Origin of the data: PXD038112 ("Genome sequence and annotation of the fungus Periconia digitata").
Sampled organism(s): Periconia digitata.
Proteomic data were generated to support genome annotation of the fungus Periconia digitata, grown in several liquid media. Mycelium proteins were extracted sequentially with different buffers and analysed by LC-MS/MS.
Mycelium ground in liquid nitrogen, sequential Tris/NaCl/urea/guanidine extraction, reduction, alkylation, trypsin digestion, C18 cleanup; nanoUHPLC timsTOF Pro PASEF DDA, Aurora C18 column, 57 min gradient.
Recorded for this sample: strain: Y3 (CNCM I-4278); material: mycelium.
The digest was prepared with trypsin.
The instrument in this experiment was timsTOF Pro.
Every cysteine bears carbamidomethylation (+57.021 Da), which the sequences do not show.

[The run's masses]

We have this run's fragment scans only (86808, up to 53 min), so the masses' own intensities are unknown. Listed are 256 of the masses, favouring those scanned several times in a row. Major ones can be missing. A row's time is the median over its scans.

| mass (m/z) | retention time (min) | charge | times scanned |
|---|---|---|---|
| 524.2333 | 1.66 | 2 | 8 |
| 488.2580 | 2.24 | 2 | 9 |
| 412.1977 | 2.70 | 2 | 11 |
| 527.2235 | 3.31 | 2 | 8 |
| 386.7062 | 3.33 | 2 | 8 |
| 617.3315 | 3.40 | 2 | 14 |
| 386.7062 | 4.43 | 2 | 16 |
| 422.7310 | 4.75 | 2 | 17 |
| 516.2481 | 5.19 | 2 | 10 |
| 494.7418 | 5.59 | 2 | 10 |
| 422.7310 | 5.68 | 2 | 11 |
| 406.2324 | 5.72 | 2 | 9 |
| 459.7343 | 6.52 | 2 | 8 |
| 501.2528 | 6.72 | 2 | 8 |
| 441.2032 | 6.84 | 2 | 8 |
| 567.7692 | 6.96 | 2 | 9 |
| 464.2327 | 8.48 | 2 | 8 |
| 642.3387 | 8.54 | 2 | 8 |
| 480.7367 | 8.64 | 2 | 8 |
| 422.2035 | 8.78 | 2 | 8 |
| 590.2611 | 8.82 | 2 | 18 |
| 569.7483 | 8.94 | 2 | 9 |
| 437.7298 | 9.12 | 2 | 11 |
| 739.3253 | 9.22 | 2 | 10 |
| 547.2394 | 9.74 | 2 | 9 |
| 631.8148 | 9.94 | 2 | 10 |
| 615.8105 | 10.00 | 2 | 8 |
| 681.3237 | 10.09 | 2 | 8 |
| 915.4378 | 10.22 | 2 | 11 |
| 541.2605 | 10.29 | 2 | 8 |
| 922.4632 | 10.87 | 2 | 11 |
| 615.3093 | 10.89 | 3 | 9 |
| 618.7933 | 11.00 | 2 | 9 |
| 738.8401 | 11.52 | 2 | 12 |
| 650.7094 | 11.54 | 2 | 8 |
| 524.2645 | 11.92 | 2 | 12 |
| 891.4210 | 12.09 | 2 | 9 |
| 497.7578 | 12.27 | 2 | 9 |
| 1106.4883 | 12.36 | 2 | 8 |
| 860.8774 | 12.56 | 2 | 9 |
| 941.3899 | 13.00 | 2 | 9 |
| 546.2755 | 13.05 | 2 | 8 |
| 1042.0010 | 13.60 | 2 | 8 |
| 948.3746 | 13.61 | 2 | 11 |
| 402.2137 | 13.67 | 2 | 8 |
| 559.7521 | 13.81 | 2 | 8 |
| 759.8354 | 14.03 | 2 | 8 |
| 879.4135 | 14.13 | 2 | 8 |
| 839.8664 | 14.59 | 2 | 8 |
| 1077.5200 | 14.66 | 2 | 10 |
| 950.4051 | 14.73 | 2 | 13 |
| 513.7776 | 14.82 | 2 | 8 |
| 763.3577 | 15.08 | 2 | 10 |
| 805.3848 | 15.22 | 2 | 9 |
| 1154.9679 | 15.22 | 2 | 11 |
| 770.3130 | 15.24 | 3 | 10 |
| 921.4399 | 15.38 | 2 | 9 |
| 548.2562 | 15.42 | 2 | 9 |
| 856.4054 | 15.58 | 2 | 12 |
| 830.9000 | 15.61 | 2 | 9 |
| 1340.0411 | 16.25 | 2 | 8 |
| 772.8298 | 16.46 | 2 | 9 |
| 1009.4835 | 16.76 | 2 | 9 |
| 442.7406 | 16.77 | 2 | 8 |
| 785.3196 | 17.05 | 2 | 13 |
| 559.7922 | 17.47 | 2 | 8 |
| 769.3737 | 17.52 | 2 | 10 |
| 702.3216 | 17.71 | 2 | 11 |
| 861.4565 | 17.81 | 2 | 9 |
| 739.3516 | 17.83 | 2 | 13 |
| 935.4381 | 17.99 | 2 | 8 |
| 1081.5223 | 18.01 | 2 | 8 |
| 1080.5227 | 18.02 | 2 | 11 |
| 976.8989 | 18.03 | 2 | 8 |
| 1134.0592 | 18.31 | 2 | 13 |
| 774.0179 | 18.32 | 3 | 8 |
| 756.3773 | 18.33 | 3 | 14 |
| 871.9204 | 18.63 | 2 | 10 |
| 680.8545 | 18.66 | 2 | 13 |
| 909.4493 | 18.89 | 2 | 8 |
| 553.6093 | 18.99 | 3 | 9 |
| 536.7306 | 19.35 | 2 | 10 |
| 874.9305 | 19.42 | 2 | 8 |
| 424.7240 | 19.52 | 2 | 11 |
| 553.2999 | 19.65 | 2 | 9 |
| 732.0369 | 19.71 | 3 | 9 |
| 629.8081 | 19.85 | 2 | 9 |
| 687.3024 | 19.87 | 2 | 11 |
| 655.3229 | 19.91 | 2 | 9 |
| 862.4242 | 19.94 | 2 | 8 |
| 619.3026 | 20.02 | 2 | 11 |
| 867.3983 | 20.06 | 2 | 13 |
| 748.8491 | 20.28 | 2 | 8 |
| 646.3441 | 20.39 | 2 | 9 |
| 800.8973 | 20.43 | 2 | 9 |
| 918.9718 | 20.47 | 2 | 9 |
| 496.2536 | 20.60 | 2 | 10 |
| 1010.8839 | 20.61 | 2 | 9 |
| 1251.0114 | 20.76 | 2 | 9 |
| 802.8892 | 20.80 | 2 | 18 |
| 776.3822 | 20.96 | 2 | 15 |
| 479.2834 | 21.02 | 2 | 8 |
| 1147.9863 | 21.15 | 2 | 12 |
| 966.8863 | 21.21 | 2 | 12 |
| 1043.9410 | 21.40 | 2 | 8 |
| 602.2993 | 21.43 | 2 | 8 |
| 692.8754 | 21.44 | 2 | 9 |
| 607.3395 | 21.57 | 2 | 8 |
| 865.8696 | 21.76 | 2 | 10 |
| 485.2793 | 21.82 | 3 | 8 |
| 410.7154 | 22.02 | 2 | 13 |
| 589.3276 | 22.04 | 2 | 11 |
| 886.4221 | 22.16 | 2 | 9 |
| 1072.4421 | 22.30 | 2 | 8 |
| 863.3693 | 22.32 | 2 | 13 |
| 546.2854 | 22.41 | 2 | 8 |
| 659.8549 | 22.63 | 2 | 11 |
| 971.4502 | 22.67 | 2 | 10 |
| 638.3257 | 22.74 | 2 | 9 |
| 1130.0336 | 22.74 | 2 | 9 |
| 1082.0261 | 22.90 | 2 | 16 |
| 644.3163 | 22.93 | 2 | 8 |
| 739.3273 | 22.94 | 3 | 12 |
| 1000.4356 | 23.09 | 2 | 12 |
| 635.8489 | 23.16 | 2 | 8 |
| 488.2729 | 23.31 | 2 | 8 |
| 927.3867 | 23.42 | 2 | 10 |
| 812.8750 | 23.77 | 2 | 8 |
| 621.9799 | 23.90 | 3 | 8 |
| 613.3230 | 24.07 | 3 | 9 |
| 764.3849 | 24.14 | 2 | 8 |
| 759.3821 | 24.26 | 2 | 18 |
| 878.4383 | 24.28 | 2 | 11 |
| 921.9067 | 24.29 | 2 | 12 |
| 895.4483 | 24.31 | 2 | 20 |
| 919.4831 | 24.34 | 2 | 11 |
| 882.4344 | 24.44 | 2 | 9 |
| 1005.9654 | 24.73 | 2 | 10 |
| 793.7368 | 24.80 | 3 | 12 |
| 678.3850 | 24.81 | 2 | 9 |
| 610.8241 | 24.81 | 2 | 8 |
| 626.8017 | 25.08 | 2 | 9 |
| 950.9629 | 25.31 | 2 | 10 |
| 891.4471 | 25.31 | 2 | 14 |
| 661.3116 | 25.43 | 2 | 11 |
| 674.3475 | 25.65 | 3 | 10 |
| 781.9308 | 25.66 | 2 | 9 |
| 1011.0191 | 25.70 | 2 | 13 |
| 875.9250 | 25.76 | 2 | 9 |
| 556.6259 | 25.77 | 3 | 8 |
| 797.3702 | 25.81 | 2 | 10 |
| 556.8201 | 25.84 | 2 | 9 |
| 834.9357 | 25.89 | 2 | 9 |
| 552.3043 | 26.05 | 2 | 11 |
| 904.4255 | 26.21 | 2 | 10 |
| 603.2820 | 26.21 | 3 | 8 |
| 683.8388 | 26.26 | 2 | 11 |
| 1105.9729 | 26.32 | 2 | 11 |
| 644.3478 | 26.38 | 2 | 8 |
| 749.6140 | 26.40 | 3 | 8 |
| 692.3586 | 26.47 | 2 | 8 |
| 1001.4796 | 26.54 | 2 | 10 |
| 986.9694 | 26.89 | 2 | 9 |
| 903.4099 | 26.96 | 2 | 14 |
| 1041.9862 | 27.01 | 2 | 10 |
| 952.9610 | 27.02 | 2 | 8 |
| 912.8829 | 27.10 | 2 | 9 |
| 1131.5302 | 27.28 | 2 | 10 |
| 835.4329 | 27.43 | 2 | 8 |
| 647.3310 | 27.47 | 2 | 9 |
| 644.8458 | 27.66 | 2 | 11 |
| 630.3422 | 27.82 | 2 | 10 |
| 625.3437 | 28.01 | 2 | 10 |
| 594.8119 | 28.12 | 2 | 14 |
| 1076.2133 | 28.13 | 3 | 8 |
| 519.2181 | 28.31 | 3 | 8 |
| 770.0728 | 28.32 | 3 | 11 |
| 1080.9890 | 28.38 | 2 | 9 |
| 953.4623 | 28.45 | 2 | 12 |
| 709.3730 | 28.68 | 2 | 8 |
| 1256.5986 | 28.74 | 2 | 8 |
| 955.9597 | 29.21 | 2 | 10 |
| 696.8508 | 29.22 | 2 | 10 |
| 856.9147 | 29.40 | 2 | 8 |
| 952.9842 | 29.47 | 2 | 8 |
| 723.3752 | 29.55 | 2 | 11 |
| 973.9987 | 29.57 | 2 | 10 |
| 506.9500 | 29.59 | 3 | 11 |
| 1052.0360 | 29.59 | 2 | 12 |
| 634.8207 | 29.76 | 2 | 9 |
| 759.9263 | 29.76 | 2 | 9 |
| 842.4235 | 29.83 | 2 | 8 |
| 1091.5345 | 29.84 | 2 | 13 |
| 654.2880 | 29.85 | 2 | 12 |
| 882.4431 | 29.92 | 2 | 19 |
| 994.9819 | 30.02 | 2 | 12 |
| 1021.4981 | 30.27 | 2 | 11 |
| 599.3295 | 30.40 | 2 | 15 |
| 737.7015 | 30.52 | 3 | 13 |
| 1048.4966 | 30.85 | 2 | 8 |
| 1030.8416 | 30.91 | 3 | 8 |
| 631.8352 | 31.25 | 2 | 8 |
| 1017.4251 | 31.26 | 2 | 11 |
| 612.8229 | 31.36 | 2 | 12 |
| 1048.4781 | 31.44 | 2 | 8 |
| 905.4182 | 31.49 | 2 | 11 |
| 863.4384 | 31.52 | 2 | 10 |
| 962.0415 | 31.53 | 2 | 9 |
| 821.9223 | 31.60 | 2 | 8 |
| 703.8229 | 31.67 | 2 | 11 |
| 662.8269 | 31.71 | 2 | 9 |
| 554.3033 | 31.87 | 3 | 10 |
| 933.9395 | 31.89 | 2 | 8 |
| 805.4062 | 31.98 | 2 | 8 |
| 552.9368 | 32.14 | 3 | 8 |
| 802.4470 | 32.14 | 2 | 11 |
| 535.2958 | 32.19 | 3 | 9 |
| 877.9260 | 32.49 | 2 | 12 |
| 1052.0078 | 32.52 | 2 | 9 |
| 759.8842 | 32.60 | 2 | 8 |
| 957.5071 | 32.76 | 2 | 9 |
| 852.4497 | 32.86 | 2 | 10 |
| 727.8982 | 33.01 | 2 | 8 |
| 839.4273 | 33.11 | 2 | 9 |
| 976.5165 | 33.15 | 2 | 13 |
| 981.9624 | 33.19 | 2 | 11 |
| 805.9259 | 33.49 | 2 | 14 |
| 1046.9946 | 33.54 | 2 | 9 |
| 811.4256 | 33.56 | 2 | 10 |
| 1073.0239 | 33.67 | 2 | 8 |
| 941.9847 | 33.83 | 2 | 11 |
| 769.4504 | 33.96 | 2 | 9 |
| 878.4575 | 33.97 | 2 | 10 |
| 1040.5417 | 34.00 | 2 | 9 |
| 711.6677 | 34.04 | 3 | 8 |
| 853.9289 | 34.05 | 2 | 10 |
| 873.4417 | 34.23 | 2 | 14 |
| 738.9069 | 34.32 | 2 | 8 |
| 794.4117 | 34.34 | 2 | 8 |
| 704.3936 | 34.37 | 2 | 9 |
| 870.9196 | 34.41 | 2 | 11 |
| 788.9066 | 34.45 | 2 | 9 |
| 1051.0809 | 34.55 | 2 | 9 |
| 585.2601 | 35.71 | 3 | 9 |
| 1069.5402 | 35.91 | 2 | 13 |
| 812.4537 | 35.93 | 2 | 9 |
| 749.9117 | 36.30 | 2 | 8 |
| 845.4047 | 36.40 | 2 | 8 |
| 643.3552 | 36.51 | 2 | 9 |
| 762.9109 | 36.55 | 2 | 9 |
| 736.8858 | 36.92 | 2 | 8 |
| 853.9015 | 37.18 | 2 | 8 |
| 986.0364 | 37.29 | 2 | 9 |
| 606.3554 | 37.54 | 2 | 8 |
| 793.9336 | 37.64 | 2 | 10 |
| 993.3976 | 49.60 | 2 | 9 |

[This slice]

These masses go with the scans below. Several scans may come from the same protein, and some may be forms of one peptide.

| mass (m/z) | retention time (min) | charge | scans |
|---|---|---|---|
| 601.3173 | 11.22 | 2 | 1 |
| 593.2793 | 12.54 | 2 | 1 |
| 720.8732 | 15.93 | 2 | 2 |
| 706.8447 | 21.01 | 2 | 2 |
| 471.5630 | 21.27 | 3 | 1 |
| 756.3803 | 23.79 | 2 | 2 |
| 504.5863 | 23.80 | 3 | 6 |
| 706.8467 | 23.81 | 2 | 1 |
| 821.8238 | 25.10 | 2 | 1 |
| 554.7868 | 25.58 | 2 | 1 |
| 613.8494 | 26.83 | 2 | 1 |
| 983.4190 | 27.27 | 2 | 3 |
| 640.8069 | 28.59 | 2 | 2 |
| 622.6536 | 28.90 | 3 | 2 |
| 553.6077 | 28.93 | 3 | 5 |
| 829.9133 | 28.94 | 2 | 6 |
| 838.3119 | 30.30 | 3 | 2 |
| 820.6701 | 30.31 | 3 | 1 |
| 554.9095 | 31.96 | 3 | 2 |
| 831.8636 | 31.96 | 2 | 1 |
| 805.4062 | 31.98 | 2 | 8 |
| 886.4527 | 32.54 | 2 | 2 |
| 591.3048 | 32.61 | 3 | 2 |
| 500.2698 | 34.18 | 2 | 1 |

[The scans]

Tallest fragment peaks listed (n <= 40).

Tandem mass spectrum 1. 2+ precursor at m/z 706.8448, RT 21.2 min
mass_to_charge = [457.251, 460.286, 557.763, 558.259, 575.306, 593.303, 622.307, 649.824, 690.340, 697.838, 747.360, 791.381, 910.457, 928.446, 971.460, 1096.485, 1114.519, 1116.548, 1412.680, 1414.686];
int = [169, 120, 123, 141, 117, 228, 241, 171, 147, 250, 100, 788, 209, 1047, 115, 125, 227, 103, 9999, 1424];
Assigned peaks:
* 460.286 = y4
* 575.306 = y5 +D
* 690.340 = y6 +D
* 791.381 = y7 +T
* 928.446 = y8 +H
* 1114.519 = y9 +W
* 557.763 = y9++
* 649.824 = y11++ +LA
* 622.307 = b6
* 697.838 = precursor-H2O++
* 1412.680 = precursor
Hits:
#1 GGLAWHTDDATLR, probability 99%
Source protein: RRM domain-containing protein (PDIGIT_LOCUS2081, A0A9W4U7F3)

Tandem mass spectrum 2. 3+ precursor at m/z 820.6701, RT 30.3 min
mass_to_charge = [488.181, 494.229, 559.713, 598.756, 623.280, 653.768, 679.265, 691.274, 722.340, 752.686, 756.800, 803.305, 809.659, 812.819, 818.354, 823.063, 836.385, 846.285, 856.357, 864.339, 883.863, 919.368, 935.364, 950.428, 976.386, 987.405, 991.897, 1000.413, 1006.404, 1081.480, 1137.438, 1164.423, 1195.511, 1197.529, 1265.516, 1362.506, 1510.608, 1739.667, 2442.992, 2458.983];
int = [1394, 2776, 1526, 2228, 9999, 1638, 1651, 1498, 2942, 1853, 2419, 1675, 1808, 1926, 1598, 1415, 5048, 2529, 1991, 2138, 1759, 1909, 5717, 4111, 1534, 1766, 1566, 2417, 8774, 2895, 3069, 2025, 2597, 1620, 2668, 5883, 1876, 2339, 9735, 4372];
Assigned peaks:
* 494.229 = y4
* 623.280 = y5 +E
* 722.340 = y6 +V
* 836.385 = y7 +N
* 950.428 = y8 +N
* 1081.480 = y9 +M
* 1195.511 = y10 +N
* 856.357 = y15++
* 864.339 = b8
* 935.364 = b9 +A
* 1006.404 = b10 +A
* 1137.438 = b11 +M
* 1265.516 = b12 +Q
* 1510.608 = b14 +NM
* 653.768 = y11-NH3++
* 1362.506 = b13-NH3
Hits:
#1 FAQDSEADAAMQNMNNVEFDGR, probability 99%
Source protein: RRM domain-containing protein (PDIGIT_LOCUS2081, A0A9W4U7F3)

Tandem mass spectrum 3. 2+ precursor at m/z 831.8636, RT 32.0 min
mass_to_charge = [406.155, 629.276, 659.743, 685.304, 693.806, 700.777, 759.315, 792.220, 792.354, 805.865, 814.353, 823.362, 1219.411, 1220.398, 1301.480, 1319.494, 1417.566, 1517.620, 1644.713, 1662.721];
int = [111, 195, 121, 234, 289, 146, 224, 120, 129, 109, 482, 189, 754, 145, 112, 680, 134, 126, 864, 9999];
Assigned peaks:
* 629.276 = y11++
* 693.806 = y12++ +E
* 406.155 = b3 +FEE
* 1219.411 = b10
* 1417.566 = b12 +VV
* 685.304 = y12-NH3++
* 823.362 = precursor-NH3++
* 1662.721 = precursor
Hits:
#1 FEEFGQVEEAVVVK with an iron(III) ion in place of three protons (+52.911 Da) (unlocalised), probability 40%
Source protein: RRM domain-containing protein (PDIGIT_LOCUS2081, A0A9W4U7F3), if the peptide is right

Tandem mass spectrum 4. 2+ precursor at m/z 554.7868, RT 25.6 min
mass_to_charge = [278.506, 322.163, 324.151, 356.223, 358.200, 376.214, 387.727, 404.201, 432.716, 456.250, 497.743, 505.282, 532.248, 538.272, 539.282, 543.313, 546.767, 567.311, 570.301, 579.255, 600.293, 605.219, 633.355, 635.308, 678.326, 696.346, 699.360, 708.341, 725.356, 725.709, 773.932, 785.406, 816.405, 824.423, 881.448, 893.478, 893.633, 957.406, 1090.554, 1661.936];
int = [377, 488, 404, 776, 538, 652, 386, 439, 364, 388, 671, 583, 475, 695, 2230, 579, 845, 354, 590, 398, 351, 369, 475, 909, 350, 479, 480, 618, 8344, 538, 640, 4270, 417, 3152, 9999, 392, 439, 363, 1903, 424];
Assigned peaks:
* 376.214 = y3 +QTK
* 539.282 = y4 +Y
* 725.356 = y5 +W
* 824.423 = y6 +V
* 881.448 = y7 +G
* 570.301 = b6
* 358.200 = y3-H2O
* 708.341 = y5-NH3
* 404.201 = y6-NH3++
* 432.716 = y7-NH3++
* 579.255 = internal-WYQT
Hits:
#1 GGLGVWYQTK, probability 99%
Source protein: Translation initiation factor eIF2B subunit gamma (PDIGIT_LOCUS9487, A0A9W4UJC5)

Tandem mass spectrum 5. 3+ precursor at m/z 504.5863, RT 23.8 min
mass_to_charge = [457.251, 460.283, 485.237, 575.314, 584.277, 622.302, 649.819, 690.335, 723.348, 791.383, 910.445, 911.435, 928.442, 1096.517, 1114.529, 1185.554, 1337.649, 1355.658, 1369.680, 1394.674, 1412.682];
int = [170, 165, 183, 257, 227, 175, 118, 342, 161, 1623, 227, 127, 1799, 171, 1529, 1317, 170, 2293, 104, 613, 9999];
Against scan 1, this peptide measures about 99.06 Da heavier. Recurring here: scan 1's y4, y5, y6, y7, y8, y9 and y11++.
Assigned peaks:
* 460.283 = y4
* 575.314 = y5 +D
* 690.335 = y6 +D
* 791.383 = y7 +T
* 928.442 = y8 +H
* 1114.529 = y9 +W
* 1185.554 = y10 +A
* 649.819 = y11++ +L
* 1355.658 = y12 +G
* 1412.682 = y13 +G
* 1337.649 = b13
* 1096.517 = y9-H2O
* 584.277 = y10-H2O++
* 1394.674 = y13-H2O
Hits:
#1 VGGLAWHTDDATLR, probability 99%
Source protein: RRM domain-containing protein (PDIGIT_LOCUS2081, A0A9W4U7F3)

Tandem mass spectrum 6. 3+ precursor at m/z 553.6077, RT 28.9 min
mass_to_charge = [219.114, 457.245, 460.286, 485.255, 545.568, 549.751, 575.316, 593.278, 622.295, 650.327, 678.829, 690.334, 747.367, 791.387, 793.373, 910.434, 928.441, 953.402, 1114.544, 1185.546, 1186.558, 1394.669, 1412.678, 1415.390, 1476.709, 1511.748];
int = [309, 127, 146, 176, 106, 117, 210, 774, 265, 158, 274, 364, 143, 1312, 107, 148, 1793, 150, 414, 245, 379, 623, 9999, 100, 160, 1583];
Against scan 5, the neutral mass is about 147.06 Da heavier. Shared peaks include that scan's y4, y5, y6, y7, y8, y9, y10 and y13.
Assigned peaks:
* 460.286 = y4
* 575.316 = y5 +D
* 690.334 = y6 +D
* 791.387 = y7 +T
* 928.441 = y8 +H
* 1114.544 = y9 +W
* 1185.546 = y10 +A
* 593.278 = y10++
* 1412.678 = y13 +GGL
* 1511.748 = y14 +V
* 485.255 = b9++
* 910.434 = y8-H2O
* 1394.669 = y13-H2O
* 747.367 = y14-H2O++
Hits:
#1 FVGGLAWHTDDATLR, probability 99%
Source protein: RRM domain-containing protein (PDIGIT_LOCUS2081, A0A9W4U7F3)

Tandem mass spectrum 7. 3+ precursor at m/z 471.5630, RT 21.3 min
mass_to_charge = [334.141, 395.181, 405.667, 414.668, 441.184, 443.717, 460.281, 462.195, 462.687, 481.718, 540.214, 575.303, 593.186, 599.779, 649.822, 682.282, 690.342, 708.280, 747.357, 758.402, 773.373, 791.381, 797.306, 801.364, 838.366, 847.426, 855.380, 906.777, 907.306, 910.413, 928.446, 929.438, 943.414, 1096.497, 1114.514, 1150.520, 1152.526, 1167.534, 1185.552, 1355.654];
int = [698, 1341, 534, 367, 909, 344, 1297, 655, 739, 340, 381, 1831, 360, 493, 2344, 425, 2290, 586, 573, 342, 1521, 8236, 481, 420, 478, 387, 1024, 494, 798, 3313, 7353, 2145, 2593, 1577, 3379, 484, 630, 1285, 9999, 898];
Same neutral mass as scan 1, at another charge and at about the same time. Shared peaks include scan 1's y4, y5, y7, y8, y9 and y11++.
Assigned peaks:
* 460.281 = y4
* 575.303 = y5 +D
* 791.381 = y7 +TD
* 928.446 = y8 +H
* 1114.514 = y9 +W
* 1185.552 = y10 +A
* 649.822 = y11++ +L
* 1355.654 = y12 +G
* 773.373 = y7-H2O
* 1096.497 = y9-H2O
* 1167.534 = y10-H2O
* 395.181 = internal-AWH
* 540.214 = internal-WHTD
Hits:
#1 GGLAWHTDDATLR, probability 99%
Source protein: RRM domain-containing protein (PDIGIT_LOCUS2081, A0A9W4U7F3)

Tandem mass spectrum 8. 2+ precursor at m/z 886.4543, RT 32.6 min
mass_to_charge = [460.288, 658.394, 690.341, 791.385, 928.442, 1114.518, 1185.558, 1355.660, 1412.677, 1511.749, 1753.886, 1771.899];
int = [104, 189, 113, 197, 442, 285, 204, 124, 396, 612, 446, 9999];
Against scan 6, this peptide measures about 113.09 Da heavier. Shared peaks include that scan's y4, y6, y7, y8, y10, y13 and y14.
Assigned peaks:
* 460.288 = y4
* 690.341 = y6 +DD
* 791.385 = y7 +T
* 928.442 = y8 +H
* 1114.518 = y9 +W
* 1185.558 = y10 +A
* 1355.660 = y12 +GL
* 1412.677 = y13 +G
* 1511.749 = y14 +V
* 658.394 = b7
* 1771.899 = precursor
Hits:
#1 LFVGGLAWHTDDATLR, probability 99%
Source protein: RRM domain-containing protein (PDIGIT_LOCUS2081, A0A9W4U7F3)

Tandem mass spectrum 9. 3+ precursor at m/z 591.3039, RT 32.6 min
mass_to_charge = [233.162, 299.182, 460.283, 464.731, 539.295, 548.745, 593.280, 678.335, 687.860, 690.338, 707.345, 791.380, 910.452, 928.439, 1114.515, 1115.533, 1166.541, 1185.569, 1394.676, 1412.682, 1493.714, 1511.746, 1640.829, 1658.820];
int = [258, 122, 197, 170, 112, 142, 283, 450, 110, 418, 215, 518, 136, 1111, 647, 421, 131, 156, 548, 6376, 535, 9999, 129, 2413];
The same neutral mass as scan 8, in a different charge state and at about the same time. Shared peaks include scan 8's y4, y6, y7, y8, y9, y10, y13 and y14.
Assigned peaks:
* 460.283 = y4
* 690.338 = y6 +DD
* 791.380 = y7 +T
* 928.439 = y8 +H
* 464.731 = y8++
* 1114.515 = y9 +W
* 1185.569 = y10 +A
* 593.280 = y10++
* 678.335 = y12++ +GL
* 1412.682 = y13 +G
* 1511.746 = y14 +V
* 1658.820 = y15 +F
* 1394.676 = y13-H2O
* 1493.714 = y14-H2O
* 1640.829 = y15-H2O
* 233.162 = a2
Hits:
#1 LFVGGLAWHTDDATLR, probability 99%
Source protein: RRM domain-containing protein (PDIGIT_LOCUS2081, A0A9W4U7F3)

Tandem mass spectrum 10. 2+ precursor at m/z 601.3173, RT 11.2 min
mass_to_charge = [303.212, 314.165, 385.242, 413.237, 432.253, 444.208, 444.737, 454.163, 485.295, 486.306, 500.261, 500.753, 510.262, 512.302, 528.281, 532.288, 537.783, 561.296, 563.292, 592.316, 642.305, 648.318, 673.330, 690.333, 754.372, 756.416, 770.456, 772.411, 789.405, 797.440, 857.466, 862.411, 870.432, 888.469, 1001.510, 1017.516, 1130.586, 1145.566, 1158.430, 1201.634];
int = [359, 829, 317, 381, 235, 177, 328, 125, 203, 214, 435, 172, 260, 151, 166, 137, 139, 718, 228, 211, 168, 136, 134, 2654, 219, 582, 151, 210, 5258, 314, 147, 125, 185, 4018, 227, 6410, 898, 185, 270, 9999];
Assigned peaks:
* 303.212 = y2 +KR
* 432.253 = y3 +E
* 561.296 = y4 +E
* 690.333 = y5 +E
* 789.405 = y6 +V
* 888.469 = y7 +V
* 444.737 = y7++
* 1017.516 = y8 +E
* 1130.586 = y9 +I
* 314.165 = b3 +AIE
* 413.237 = b4 +V
* 512.302 = b5 +V
* 500.261 = y8-H2O++
* 500.753 = y8-NH3++
* 385.242 = a4
* 592.316 = precursor-H2O++
* 1201.634 = precursor
Hits:
#1 AIEVVEEEKR, probability 99%
Source protein: Spindle assembly checkpoint component MAD1 (PDIGIT_LOCUS7673, A0A9W4XVJ4)

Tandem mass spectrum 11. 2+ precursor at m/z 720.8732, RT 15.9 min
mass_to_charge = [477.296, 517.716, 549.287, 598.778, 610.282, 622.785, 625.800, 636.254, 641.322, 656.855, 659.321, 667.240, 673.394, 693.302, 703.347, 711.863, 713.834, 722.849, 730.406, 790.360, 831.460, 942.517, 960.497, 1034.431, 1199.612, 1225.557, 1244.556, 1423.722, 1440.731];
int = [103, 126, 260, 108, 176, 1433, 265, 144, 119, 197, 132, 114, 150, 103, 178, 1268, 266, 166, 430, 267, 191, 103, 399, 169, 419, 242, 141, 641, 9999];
Assigned peaks:
* 673.394 = y6
* 730.406 = y7 +G
* 831.460 = y8 +T
* 960.497 = y9 +E
* 549.287 = y10++ +H
* 610.282 = b5
* 942.517 = y9-H2O
* 693.302 = b6-H2O
* 711.863 = precursor-H2O++
* 1440.731 = precursor
Hits:
#1 ELTHETGTGNLLR, probability 90%
Source protein: Translation initiation factor eIF2B subunit gamma (PDIGIT_LOCUS9487, A0A9W4UJC5)

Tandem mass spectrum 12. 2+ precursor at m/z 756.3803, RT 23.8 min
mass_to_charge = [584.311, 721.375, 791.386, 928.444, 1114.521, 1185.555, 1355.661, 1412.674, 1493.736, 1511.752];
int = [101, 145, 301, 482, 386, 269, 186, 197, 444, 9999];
The same neutral mass as scan 5, in a different charge state and at about the same time. Recurring here: scan 5's y7, y8, y9, y10, y12 and y13.
Assigned peaks:
* 791.386 = y7
* 928.444 = y8 +H
* 1114.521 = y9 +W
* 1185.555 = y10 +A
* 1355.661 = y12 +GL
* 1412.674 = y13 +G
* 584.311 = b6
* 721.375 = b7 +H
* 1511.752 = precursor
Hits:
#1 VGGLAWHTDDATLR, probability 90%
Source protein: RRM domain-containing protein (PDIGIT_LOCUS2081, A0A9W4U7F3)

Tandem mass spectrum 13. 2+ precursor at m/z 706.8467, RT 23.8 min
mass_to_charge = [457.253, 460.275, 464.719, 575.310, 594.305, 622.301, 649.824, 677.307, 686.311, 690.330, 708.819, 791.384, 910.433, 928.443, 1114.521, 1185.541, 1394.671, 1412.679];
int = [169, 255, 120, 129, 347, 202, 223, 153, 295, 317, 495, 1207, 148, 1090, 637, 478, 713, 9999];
The same precursor as scan 1, but 3 min later. Shared peaks include scan 1's b6, y5, y6, y7, y8, y9 and y11++.
Assigned peaks:
* 575.310 = y5
* 690.330 = y6 +D
* 791.384 = y7 +T
* 928.443 = y8 +H
* 464.719 = y8++
* 1114.521 = y9 +W
* 1185.541 = y10 +A
* 649.824 = y11++ +L
* 622.301 = b6
* 910.433 = y8-H2O
* 1412.679 = precursor
Hits:
#1 GGLAWHTDDATLR, probability 99%
Source protein: RRM domain-containing protein (PDIGIT_LOCUS2081, A0A9W4U7F3)

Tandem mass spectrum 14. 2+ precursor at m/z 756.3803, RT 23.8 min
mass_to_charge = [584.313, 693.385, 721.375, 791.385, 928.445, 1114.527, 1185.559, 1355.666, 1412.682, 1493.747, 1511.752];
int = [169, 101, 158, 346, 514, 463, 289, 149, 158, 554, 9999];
The same precursor as scan 12 and at about the same time. The peaks in common include that scan's b6, b7, y7, y8, y9, y10, y12 and y13.
Assigned peaks:
* 791.385 = y7
* 928.445 = y8 +H
* 1114.527 = y9 +W
* 1185.559 = y10 +A
* 1355.666 = y12 +GL
* 1412.682 = y13 +G
* 584.313 = b6
* 721.375 = b7 +H
* 693.385 = a7
* 1511.752 = precursor
Hits:
#1 VGGLAWHTDDATLR, probability 90%
Source protein: RRM domain-containing protein (PDIGIT_LOCUS2081, A0A9W4U7F3)

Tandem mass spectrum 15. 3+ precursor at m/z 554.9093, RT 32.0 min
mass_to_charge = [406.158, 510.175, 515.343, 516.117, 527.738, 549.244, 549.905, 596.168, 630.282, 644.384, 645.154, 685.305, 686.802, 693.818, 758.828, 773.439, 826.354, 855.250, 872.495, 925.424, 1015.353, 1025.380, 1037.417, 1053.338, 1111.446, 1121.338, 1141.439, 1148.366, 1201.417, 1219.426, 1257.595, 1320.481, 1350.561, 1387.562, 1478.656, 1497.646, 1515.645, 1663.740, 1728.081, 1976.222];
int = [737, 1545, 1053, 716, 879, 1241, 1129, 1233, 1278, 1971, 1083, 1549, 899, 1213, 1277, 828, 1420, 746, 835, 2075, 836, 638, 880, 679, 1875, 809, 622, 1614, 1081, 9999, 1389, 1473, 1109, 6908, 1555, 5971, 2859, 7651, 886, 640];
Assigned peaks:
* 826.354 = y7
* 925.424 = y8 +V
* 693.818 = y12++
* 1515.645 = y13 +E
* 406.158 = b3 +FEE
* 1148.366 = b9
* 1219.426 = b10 +A
* 685.305 = y12-NH3++
* 1497.646 = y13-H2O
* 1201.417 = b10-H2O
* 549.244 = precursor-NH3+++
Hits:
#1 FEEFGQVEEAVVVK, carrying an iron(III) ion in place of three protons (+52.911 Da) at an undetermined site, probability 90%
Source protein: RRM domain-containing protein (PDIGIT_LOCUS2081, A0A9W4U7F3)

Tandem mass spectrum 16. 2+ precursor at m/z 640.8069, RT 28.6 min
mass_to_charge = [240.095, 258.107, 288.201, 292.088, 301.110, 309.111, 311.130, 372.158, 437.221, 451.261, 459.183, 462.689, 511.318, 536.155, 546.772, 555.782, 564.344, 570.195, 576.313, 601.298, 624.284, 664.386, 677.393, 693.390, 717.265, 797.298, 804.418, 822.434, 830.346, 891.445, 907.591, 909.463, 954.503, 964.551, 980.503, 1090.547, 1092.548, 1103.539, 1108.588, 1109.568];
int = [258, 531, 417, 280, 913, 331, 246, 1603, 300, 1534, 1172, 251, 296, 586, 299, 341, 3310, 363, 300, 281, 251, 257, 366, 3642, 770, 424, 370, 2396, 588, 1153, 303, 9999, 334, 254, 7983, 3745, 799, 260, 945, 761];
Assigned peaks: nothing assigned
Hits: no reliable match

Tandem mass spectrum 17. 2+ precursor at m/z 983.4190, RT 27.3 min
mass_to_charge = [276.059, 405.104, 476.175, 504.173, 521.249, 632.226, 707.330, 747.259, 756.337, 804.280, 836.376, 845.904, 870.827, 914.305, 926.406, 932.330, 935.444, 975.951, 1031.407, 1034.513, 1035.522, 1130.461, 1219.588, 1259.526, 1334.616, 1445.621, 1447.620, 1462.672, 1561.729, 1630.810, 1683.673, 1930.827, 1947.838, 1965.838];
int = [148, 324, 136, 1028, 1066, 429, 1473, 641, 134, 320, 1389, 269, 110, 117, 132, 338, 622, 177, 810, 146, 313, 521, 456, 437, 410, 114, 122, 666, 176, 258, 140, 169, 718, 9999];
Assigned peaks:
* 521.249 = y5
* 707.330 = y6 +W
* 836.376 = y7 +E
* 935.444 = y8 +V
* 1034.513 = y9 +V
* 1219.588 = y11 +GQ
* 1334.616 = y12 +D
* 1462.672 = y13 +Q
* 1561.729 = y14 +V
* 845.904 = y15++ +E
* 276.059 = b2 +DC
* 405.104 = b3 +E
* 504.173 = b4 +V
* 632.226 = b5 +Q
* 747.259 = b6 +D
* 804.280 = b7 +G
* 932.330 = b8 +Q
* 1031.407 = b9 +V
* 1130.461 = b10 +V
* 1259.526 = b11 +E
* 476.175 = a4
* 1965.838 = precursor
Hits:
#1 DCEVQDGQVVEWGTESK, probability 99%
Source protein: Translation initiation factor eIF2B subunit gamma (PDIGIT_LOCUS9487, A0A9W4UJC5)

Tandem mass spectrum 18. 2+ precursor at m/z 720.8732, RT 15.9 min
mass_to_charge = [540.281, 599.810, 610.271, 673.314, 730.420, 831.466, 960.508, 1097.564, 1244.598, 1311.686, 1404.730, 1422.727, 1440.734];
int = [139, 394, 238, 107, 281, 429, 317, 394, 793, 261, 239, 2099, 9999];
The same precursor as scan 11 and at about the same time. The peaks in common include scan 11's y7, y8 and y9.
Assigned peaks:
* 730.420 = y7
* 831.466 = y8 +T
* 960.508 = y9 +E
* 1097.564 = y10 +H
* 599.810 = y11++ +T
* 1311.686 = y12 +L
* 540.281 = y10-H2O++
* 1440.734 = precursor
Hits:
#1 ELTHETGTGNLLR, probability 99%
Source protein: Translation initiation factor eIF2B subunit gamma (PDIGIT_LOCUS9487, A0A9W4UJC5)

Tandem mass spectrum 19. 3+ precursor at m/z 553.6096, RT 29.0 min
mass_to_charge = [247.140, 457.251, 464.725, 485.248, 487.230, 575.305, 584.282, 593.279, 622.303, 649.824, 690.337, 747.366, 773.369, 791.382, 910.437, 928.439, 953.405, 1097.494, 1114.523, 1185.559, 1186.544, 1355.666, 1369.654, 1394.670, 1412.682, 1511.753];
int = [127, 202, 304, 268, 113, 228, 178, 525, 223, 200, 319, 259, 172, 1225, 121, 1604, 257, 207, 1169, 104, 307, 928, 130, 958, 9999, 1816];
The same precursor as scan 6 and at about the same time. The peaks in common include that scan's y6, y7, y8, y9, y10, y10++, y13 and y14.
Assigned peaks:
* 575.305 = y5
* 690.337 = y6 +D
* 791.382 = y7 +T
* 928.439 = y8 +H
* 464.725 = y8++
* 1114.523 = y9 +W
* 1185.559 = y10 +A
* 593.279 = y10++
* 649.824 = y11++ +L
* 1355.666 = y12 +G
* 1412.682 = y13 +G
* 1511.753 = y14 +V
* 247.140 = b2 +FV
* 485.248 = b9++
* 773.369 = y7-H2O
* 910.437 = y8-H2O
* 1097.494 = y9-NH3
* 584.282 = y10-H2O++
* 1394.670 = y13-H2O
* 747.366 = y14-H2O++
Hits:
#1 FVGGLAWHTDDATLR, probability 99%
Source protein: RRM domain-containing protein (PDIGIT_LOCUS2081, A0A9W4U7F3)

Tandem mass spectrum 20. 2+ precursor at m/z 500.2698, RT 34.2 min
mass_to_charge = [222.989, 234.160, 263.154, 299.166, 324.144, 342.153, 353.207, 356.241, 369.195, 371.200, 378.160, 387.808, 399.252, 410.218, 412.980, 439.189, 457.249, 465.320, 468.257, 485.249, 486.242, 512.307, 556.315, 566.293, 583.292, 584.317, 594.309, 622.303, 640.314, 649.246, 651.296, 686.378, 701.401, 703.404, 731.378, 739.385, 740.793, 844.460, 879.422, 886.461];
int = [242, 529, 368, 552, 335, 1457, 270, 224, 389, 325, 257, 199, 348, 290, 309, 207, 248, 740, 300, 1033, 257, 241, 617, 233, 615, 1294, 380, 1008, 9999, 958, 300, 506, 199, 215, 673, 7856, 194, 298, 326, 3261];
Compared with scan 9, the neutral mass is about 772.36 Da lighter. Moved by the same mass: scan 9's y9 to 342.153 (y2 here), y13 to 640.314 (y6 here), y14 to 739.385 (y7 here), y15 to 886.461 (y8 here).
Assigned peaks:
* 342.153 = y2 +WH
* 583.292 = y5 +GLA
* 640.314 = y6 +G
* 739.385 = y7 +V
* 886.461 = y8 +F
* 844.460 = b8
* 324.144 = y2-H2O
* 299.166 = internal-GGLA
Hits:
#1 LFVGGLAWH, probability 99%
Source protein: RRM domain-containing protein (PDIGIT_LOCUS2081, A0A9W4U7F3)

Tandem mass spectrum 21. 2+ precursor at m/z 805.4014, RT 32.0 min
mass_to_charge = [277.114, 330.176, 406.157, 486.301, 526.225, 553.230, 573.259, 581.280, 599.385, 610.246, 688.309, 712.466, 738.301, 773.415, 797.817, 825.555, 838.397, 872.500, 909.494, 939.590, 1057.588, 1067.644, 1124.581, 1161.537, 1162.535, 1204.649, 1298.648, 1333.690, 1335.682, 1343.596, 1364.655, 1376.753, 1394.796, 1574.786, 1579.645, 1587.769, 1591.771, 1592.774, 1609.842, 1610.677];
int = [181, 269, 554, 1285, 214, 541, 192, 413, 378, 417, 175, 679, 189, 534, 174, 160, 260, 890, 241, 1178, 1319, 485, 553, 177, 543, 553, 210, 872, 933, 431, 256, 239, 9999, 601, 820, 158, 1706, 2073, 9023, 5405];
Assigned peaks:
* 872.500 = y8
* 1057.588 = y10 +GQ
* 1204.649 = y11 +F
* 1333.690 = y12 +E
* 277.114 = b2 +FE
* 406.157 = b3 +E
* 553.230 = b4 +F
* 610.246 = b5 +G
* 738.301 = b6 +Q
Hits:
#1 FEEFGQVEEAVVVK, probability 90%
Source protein: RRM domain-containing protein (PDIGIT_LOCUS2081, A0A9W4U7F3)

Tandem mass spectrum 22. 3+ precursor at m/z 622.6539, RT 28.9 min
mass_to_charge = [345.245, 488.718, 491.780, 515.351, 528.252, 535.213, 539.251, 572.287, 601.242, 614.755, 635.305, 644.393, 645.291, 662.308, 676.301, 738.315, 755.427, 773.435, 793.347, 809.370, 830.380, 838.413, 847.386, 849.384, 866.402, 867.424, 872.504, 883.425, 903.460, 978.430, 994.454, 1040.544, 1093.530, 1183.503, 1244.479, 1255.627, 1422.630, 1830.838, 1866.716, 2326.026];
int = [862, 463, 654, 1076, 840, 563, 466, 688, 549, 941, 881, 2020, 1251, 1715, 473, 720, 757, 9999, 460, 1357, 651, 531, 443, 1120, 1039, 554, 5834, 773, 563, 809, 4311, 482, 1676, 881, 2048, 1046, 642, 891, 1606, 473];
Against scan 21, the neutral mass is about 256.15 Da heavier. The peaks in common include scan 21's y8. Moved by the same mass: that scan's b3 to 662.308 (b5 here), b4 to 809.370 (b6 here), b5 to 866.402 (b7 here), b6 to 994.454 (b8 here).
Assigned peaks:
* 345.245 = y3 +VVK
* 515.351 = y5 +AV
* 644.393 = y6 +E
* 773.435 = y7 +E
* 872.504 = y8 +V
* 662.308 = b5
* 809.370 = b6 +F
* 866.402 = b7 +G
* 994.454 = b8 +Q
* 1093.530 = b9 +V
* 676.301 = b11++ +EE
* 1422.630 = b12 +A
* 755.427 = y7-H2O
* 491.780 = y9-H2O++
* 1040.544 = y10-NH3
* 645.291 = b5-NH3
* 849.384 = b7-NH3
* 488.718 = b8-H2O++
Hits:
#1 QKFEEFGQVEEAVVVK, probability 99%
Source protein: RRM domain-containing protein (PDIGIT_LOCUS2081, A0A9W4U7F3)

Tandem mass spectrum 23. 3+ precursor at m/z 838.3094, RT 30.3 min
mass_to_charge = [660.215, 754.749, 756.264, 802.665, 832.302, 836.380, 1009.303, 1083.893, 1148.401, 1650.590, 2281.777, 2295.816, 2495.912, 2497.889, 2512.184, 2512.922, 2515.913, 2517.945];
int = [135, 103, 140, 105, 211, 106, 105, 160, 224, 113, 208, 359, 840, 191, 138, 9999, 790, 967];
Assigned peaks:
* 836.380 = y7
* 1083.893 = y19++
* 2281.777 = b20
* 832.302 = precursor-H2O+++
* 2512.922 = precursor
Hits:
#1 FAQDSEADAAMQNMNNVEFDGR plus an iron(III) ion in place of three protons (+52.911 Da), site not determined, probability 35%
Source protein: RRM domain-containing protein (PDIGIT_LOCUS2081, A0A9W4U7F3), if the peptide is right

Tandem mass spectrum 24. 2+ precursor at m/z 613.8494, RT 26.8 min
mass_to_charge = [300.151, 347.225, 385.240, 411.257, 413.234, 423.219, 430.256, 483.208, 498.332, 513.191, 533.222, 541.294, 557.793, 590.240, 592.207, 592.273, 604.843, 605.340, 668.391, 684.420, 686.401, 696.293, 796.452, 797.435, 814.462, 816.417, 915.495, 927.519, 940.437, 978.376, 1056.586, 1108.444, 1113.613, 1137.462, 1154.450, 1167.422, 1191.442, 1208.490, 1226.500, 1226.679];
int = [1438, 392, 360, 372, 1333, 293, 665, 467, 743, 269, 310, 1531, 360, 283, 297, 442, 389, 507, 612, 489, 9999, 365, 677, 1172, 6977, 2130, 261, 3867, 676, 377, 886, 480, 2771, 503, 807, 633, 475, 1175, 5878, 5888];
Assigned peaks:
* 347.225 = y3 +TVK
* 686.401 = y6 +PEL
* 814.462 = y7 +Q
* 1056.586 = y9 +EI
* 1113.613 = y10 +G
* 300.151 = b3 +LGE
* 413.234 = b4 +I
* 541.294 = b5 +Q
* 668.391 = y6-H2O
* 796.452 = y7-H2O
* 797.435 = y7-NH3
* 385.240 = a4
* 604.843 = precursor-H2O++
* 605.340 = precursor-NH3++
Hits:
#1 LGEIQPELTVK, probability 99%
Source protein: Spindle assembly checkpoint component MAD1 (PDIGIT_LOCUS7673, A0A9W4XVJ4)

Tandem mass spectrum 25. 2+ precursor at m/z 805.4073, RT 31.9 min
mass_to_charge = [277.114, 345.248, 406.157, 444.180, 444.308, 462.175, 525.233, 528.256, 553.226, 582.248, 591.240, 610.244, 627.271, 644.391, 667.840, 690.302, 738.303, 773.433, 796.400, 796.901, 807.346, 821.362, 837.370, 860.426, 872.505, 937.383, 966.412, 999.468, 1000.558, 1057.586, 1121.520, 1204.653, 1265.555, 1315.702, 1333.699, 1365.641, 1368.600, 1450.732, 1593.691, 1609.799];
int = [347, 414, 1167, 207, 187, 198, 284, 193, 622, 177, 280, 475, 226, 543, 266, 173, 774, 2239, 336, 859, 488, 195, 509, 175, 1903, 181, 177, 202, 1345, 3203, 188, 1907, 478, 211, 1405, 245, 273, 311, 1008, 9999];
The same precursor as scan 21 and at about the same time. The peaks in common include scan 21's b3, b4, b5, b6, y8, y10, y11 and y12.
Assigned peaks:
* 345.248 = y3 +VVK
* 444.308 = y4 +V
* 644.391 = y6 +EA
* 773.433 = y7 +E
* 872.505 = y8 +V
* 1000.558 = y9 +Q
* 1057.586 = y10 +G
* 1204.653 = y11 +F
* 1333.699 = y12 +E
* 277.114 = b2 +FE
* 406.157 = b3 +E
* 553.226 = b4 +F
* 610.244 = b5 +G
* 738.303 = b6 +Q
* 837.370 = b7 +V
* 966.412 = b8 +E
* 1265.555 = b11 +EAV
* 525.233 = a4
* 582.248 = a5
* 796.400 = precursor-H2O++
* 1609.799 = precursor
Hits:
#1 FEEFGQVEEAVVVK, probability 99%
Source protein: RRM domain-containing protein (PDIGIT_LOCUS2081, A0A9W4U7F3)

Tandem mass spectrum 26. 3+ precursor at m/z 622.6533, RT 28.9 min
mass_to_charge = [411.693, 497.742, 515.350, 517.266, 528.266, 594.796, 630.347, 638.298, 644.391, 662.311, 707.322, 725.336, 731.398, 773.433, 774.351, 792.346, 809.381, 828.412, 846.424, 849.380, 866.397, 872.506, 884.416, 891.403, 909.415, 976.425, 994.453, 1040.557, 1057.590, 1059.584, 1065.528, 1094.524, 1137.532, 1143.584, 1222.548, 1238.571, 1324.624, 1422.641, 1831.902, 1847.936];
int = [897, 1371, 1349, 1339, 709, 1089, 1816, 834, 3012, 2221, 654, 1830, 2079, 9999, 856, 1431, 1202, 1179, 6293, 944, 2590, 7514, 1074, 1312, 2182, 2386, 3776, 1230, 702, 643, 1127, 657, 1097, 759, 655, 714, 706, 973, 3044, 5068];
The same precursor as scan 22 and at about the same time. Recurring here: that scan's b6, b7, b8, b12, y5, y6, y7 and y8.
Assigned peaks:
* 515.350 = y5
* 644.391 = y6 +E
* 773.433 = y7 +E
* 872.506 = y8 +V
* 1057.590 = y10 +GQ
* 662.311 = b5
* 809.381 = b6 +F
* 866.397 = b7 +G
* 994.453 = b8 +Q
* 1222.548 = b10 +VE
* 1422.641 = b12 +EA
* 1040.557 = y10-NH3
* 792.346 = b6-NH3
* 849.380 = b7-NH3
Hits:
#1 QKFEEFGQVEEAVVVK, probability 99%
Source protein: RRM domain-containing protein (PDIGIT_LOCUS2081, A0A9W4U7F3)

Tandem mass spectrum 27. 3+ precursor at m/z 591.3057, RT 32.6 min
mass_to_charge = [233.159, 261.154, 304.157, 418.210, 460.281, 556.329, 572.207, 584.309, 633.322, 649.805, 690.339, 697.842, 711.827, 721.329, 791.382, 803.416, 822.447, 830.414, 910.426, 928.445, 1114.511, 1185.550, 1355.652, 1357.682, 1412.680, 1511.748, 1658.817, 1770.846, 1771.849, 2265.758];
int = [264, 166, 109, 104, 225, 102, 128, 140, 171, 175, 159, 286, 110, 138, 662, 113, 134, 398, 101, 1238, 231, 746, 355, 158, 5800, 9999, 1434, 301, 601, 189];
Same neutral mass as scan 8, in a different charge state and at about the same time. Shared peaks include that scan's y6, y7, y8, y9, y10, y12, y13 and y14.
Assigned peaks:
* 460.281 = y4
* 690.339 = y6 +DD
* 791.382 = y7 +T
* 928.445 = y8 +H
* 1114.511 = y9 +W
* 1185.550 = y10 +A
* 1355.652 = y12 +GL
* 1412.680 = y13 +G
* 1511.748 = y14 +V
* 1658.817 = y15 +F
* 261.154 = b2 +LF
* 910.426 = y8-H2O
* 697.842 = y13-H2O++
* 233.159 = a2
Hits:
#1 LFVGGLAWHTDDATLR, probability 99%
Source protein: RRM domain-containing protein (PDIGIT_LOCUS2081, A0A9W4U7F3)

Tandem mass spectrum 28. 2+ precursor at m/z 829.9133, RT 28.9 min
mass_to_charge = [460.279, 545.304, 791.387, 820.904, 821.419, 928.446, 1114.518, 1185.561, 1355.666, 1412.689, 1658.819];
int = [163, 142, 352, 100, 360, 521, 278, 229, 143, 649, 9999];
Same neutral mass as scan 19, at another charge and at about the same time. The peaks in common include scan 19's y7, y8, y9, y10, y12 and y13.
Assigned peaks:
* 791.387 = y7
* 928.446 = y8 +H
* 1114.518 = y9 +W
* 1185.561 = y10 +A
* 1355.666 = y12 +GL
* 1412.689 = y13 +G
* 545.304 = b6
* 820.904 = precursor-H2O++
* 1658.819 = precursor
Hits:
#1 FVGGLAWHTDDATLR, probability 99%
Source protein: RRM domain-containing protein (PDIGIT_LOCUS2081, A0A9W4U7F3)

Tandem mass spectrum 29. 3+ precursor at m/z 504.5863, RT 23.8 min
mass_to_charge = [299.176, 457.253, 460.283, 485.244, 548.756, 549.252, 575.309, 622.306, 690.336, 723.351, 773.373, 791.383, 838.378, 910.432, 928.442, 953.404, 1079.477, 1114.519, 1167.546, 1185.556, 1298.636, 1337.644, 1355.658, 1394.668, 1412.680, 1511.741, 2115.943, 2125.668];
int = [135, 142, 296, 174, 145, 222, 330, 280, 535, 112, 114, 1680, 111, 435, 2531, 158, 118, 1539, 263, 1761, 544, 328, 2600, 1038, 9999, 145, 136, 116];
Same precursor as scan 5 and at about the same time. Shared peaks include that scan's y5, y6, y7, y8, y9, y10, y12 and y13.
Assigned peaks:
* 460.283 = y4
* 575.309 = y5 +D
* 690.336 = y6 +D
* 791.383 = y7 +T
* 928.442 = y8 +H
* 1114.519 = y9 +W
* 1185.556 = y10 +A
* 1298.636 = y11 +L
* 1355.658 = y12 +G
* 1412.680 = y13 +G
* 1337.644 = b13
* 773.373 = y7-H2O
* 910.432 = y8-H2O
* 548.756 = y9-H2O++
* 549.252 = y9-NH3++
* 1167.546 = y10-H2O
* 1394.668 = y13-H2O
* 1511.741 = precursor
Hits:
#1 VGGLAWHTDDATLR, probability 99%
Source protein: RRM domain-containing protein (PDIGIT_LOCUS2081, A0A9W4U7F3)

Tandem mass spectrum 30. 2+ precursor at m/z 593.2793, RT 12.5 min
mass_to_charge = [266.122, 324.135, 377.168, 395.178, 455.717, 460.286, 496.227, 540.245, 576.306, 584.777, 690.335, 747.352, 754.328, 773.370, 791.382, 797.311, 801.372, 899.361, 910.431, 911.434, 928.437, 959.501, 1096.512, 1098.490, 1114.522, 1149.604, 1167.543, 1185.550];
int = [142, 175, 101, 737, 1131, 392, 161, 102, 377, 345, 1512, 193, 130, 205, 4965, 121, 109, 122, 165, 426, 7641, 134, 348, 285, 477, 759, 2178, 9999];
Compared with scan 7, the neutral mass is about 227.12 Da lighter. Recurring here: scan 7's y4, y7, y8 and y9.
Assigned peaks:
* 460.286 = y4
* 690.335 = y6 +DD
* 791.382 = y7 +T
* 928.437 = y8 +H
* 1114.522 = y9 +W
* 395.178 = b3 +AWH
* 496.227 = b4 +T
* 797.311 = b7 +DDA
* 773.370 = y7-H2O
* 910.431 = y8-H2O
* 455.717 = y8-H2O++
* 1096.512 = y9-H2O
* 377.168 = b3-H2O
* 584.777 = precursor-NH3++
* 1185.550 = precursor
Hits:
#1 AWHTDDATLR, probability 99%
Source protein: RRM domain-containing protein (PDIGIT_LOCUS2081, A0A9W4U7F3)

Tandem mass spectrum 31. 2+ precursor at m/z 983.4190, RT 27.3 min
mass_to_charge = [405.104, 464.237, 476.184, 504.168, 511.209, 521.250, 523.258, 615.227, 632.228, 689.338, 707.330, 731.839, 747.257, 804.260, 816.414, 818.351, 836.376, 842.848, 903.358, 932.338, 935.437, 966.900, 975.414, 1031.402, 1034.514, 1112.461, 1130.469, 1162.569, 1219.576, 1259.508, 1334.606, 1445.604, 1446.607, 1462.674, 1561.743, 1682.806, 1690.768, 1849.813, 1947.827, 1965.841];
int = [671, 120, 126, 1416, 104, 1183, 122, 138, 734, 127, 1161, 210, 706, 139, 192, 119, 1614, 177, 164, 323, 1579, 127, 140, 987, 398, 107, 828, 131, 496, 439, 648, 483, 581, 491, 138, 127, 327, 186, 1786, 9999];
The same precursor as scan 17 and at about the same time. Recurring here: that scan's y6, y7, y8, y9, y11, y12, y13 and y14.
Assigned peaks:
* 464.237 = y4
* 521.250 = y5 +G
* 707.330 = y6 +W
* 836.376 = y7 +E
* 935.437 = y8 +V
* 1034.514 = y9 +V
* 1162.569 = y10 +Q
* 1219.576 = y11 +G
* 1334.606 = y12 +D
* 1462.674 = y13 +Q
* 731.839 = y13++
* 1561.743 = y14 +V
* 1690.768 = y15 +E
* 405.104 = b3 +DCE
* 504.168 = b4 +V
* 632.228 = b5 +Q
* 747.257 = b6 +D
* 932.338 = b8 +GQ
* 1031.402 = b9 +V
* 1130.469 = b10 +V
* 1259.508 = b11 +E
* 1445.604 = b12 +W
* 818.351 = y7-H2O
* 1112.461 = b10-H2O
* 1965.841 = precursor
* 1446.607 = b12 iso1
Hits:
#1 DCEVQDGQVVEWGTESK, probability 99%
Source protein: Translation initiation factor eIF2B subunit gamma (PDIGIT_LOCUS9487, A0A9W4UJC5)

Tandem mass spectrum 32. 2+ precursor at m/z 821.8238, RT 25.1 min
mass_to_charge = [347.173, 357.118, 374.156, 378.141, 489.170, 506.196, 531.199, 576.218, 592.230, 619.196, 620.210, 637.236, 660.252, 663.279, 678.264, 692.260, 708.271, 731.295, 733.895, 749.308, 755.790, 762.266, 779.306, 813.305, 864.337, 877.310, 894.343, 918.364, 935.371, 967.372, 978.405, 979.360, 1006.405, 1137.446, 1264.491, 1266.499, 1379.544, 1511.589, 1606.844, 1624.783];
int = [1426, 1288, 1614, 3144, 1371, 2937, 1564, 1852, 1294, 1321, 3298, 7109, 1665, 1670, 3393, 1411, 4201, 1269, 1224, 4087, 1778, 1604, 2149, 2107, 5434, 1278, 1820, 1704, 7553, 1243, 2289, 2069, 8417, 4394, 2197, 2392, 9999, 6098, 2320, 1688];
Against scan 2, this peptide measures about 817.36 Da lighter. The peaks in common include scan 2's b8, b9, b10 and b11.
Assigned peaks:
* 378.141 = y3 +NMN
* 506.196 = y4 +Q
* 637.236 = y5 +M
* 708.271 = y6 +A
* 779.306 = y7 +A
* 894.343 = y8 +D
* 347.173 = b3 +FAQ
* 678.264 = b6 +DSE
* 749.308 = b7 +A
* 864.337 = b8 +D
* 935.371 = b9 +A
* 1006.405 = b10 +A
* 1137.446 = b11 +M
* 1379.544 = b13 +QN
* 489.170 = y4-NH3
* 620.210 = y5-NH3
* 877.310 = y8-NH3
* 660.252 = b6-H2O
* 731.295 = b7-H2O
* 918.364 = b9-NH3
* 978.405 = a10
* 813.305 = precursor-NH3++
Hits:
#1 FAQDSEADAAMQNMN, probability 99%
Source protein: RRM domain-containing protein (PDIGIT_LOCUS2081, A0A9W4U7F3)

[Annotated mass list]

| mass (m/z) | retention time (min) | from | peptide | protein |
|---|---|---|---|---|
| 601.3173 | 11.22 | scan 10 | AIEVVEEEKR | Spindle assembly checkpoint component MAD1 (A0A9W4XVJ4) |
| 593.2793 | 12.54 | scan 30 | AWHTDDATLR | RRM domain-containing protein (A0A9W4U7F3) |
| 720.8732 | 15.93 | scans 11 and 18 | ELTHETGTGNLLR | Translation initiation factor eIF2B subunit gamma (A0A9W4UJC5) |
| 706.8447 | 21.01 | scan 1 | GGLAWHTDDATLR | RRM domain-containing protein (A0A9W4U7F3) |
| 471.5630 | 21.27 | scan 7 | GGLAWHTDDATLR | RRM domain-containing protein (A0A9W4U7F3) |
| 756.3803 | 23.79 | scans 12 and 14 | VGGLAWHTDDATLR | RRM domain-containing protein (A0A9W4U7F3) |
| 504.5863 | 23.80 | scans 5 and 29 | VGGLAWHTDDATLR | RRM domain-containing protein (A0A9W4U7F3) |
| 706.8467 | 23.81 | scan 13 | GGLAWHTDDATLR | RRM domain-containing protein (A0A9W4U7F3) |
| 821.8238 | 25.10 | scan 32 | FAQDSEADAAMQNMN | RRM domain-containing protein (A0A9W4U7F3) |
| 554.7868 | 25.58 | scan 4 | GGLGVWYQTK | Translation initiation factor eIF2B subunit gamma (A0A9W4UJC5) |
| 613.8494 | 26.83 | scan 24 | LGEIQPELTVK | Spindle assembly checkpoint component MAD1 (A0A9W4XVJ4) |
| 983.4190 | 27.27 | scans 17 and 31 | DCEVQDGQVVEWGTESK | Translation initiation factor eIF2B subunit gamma (A0A9W4UJC5) |
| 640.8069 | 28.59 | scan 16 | not assigned | - |
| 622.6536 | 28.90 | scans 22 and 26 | QKFEEFGQVEEAVVVK | RRM domain-containing protein (A0A9W4U7F3) |
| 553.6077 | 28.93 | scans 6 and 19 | FVGGLAWHTDDATLR | RRM domain-containing protein (A0A9W4U7F3) |
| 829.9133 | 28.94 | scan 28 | FVGGLAWHTDDATLR | RRM domain-containing protein (A0A9W4U7F3) |
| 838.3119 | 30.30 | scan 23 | FAQDSEADAAMQNMNNVEFDGR plus an iron(III) ion in place of three protons (+52.911 Da), site not determined (only a guess) | RRM domain-containing protein (A0A9W4U7F3), if the peptide is right |
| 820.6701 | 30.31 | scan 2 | FAQDSEADAAMQNMNNVEFDGR | RRM domain-containing protein (A0A9W4U7F3) |
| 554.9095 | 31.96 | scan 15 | FEEFGQVEEAVVVK plus an iron(III) ion in place of three protons (+52.911 Da), site not determined | RRM domain-containing protein (A0A9W4U7F3) |
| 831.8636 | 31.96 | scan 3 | FEEFGQVEEAVVVK + an iron(III) ion in place of three protons (+52.911 Da) (site open) (only a guess) | RRM domain-containing protein (A0A9W4U7F3), if the peptide is right |
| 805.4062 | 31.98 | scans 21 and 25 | FEEFGQVEEAVVVK | RRM domain-containing protein (A0A9W4U7F3) |
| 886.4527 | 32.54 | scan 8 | LFVGGLAWHTDDATLR | RRM domain-containing protein (A0A9W4U7F3) |
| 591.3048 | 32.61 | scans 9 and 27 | LFVGGLAWHTDDATLR | RRM domain-containing protein (A0A9W4U7F3) |
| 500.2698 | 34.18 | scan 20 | LFVGGLAWH | RRM domain-containing protein (A0A9W4U7F3) |

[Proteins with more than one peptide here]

- Scans 1, 2, 5, 6, 7, 8, 9, 12, 13, 14, 15, 19, 20, 21, 22, 25, 26, 27, 28, 29, 30 and 32: 10 peptides of RRM domain-containing protein (PDIGIT_LOCUS2081, A0A9W4U7F3). These scans cover residues 4-35 and 50-71 of its 162 residues. Scans 3 and 23 may belong here too.
- Scans 4, 11, 17, 18 and 31: 3 peptides of Translation initiation factor eIF2B subunit gamma (PDIGIT_LOCUS9487, A0A9W4UJC5). These scans cover residues 98-110, 175-184 and 526-542 of its 575 residues.
- Scans 10 and 24: 2 peptides of Spindle assembly checkpoint component MAD1 (PDIGIT_LOCUS7673, A0A9W4XVJ4). These scans cover residues 267-276 and 347-357 of its 711 residues.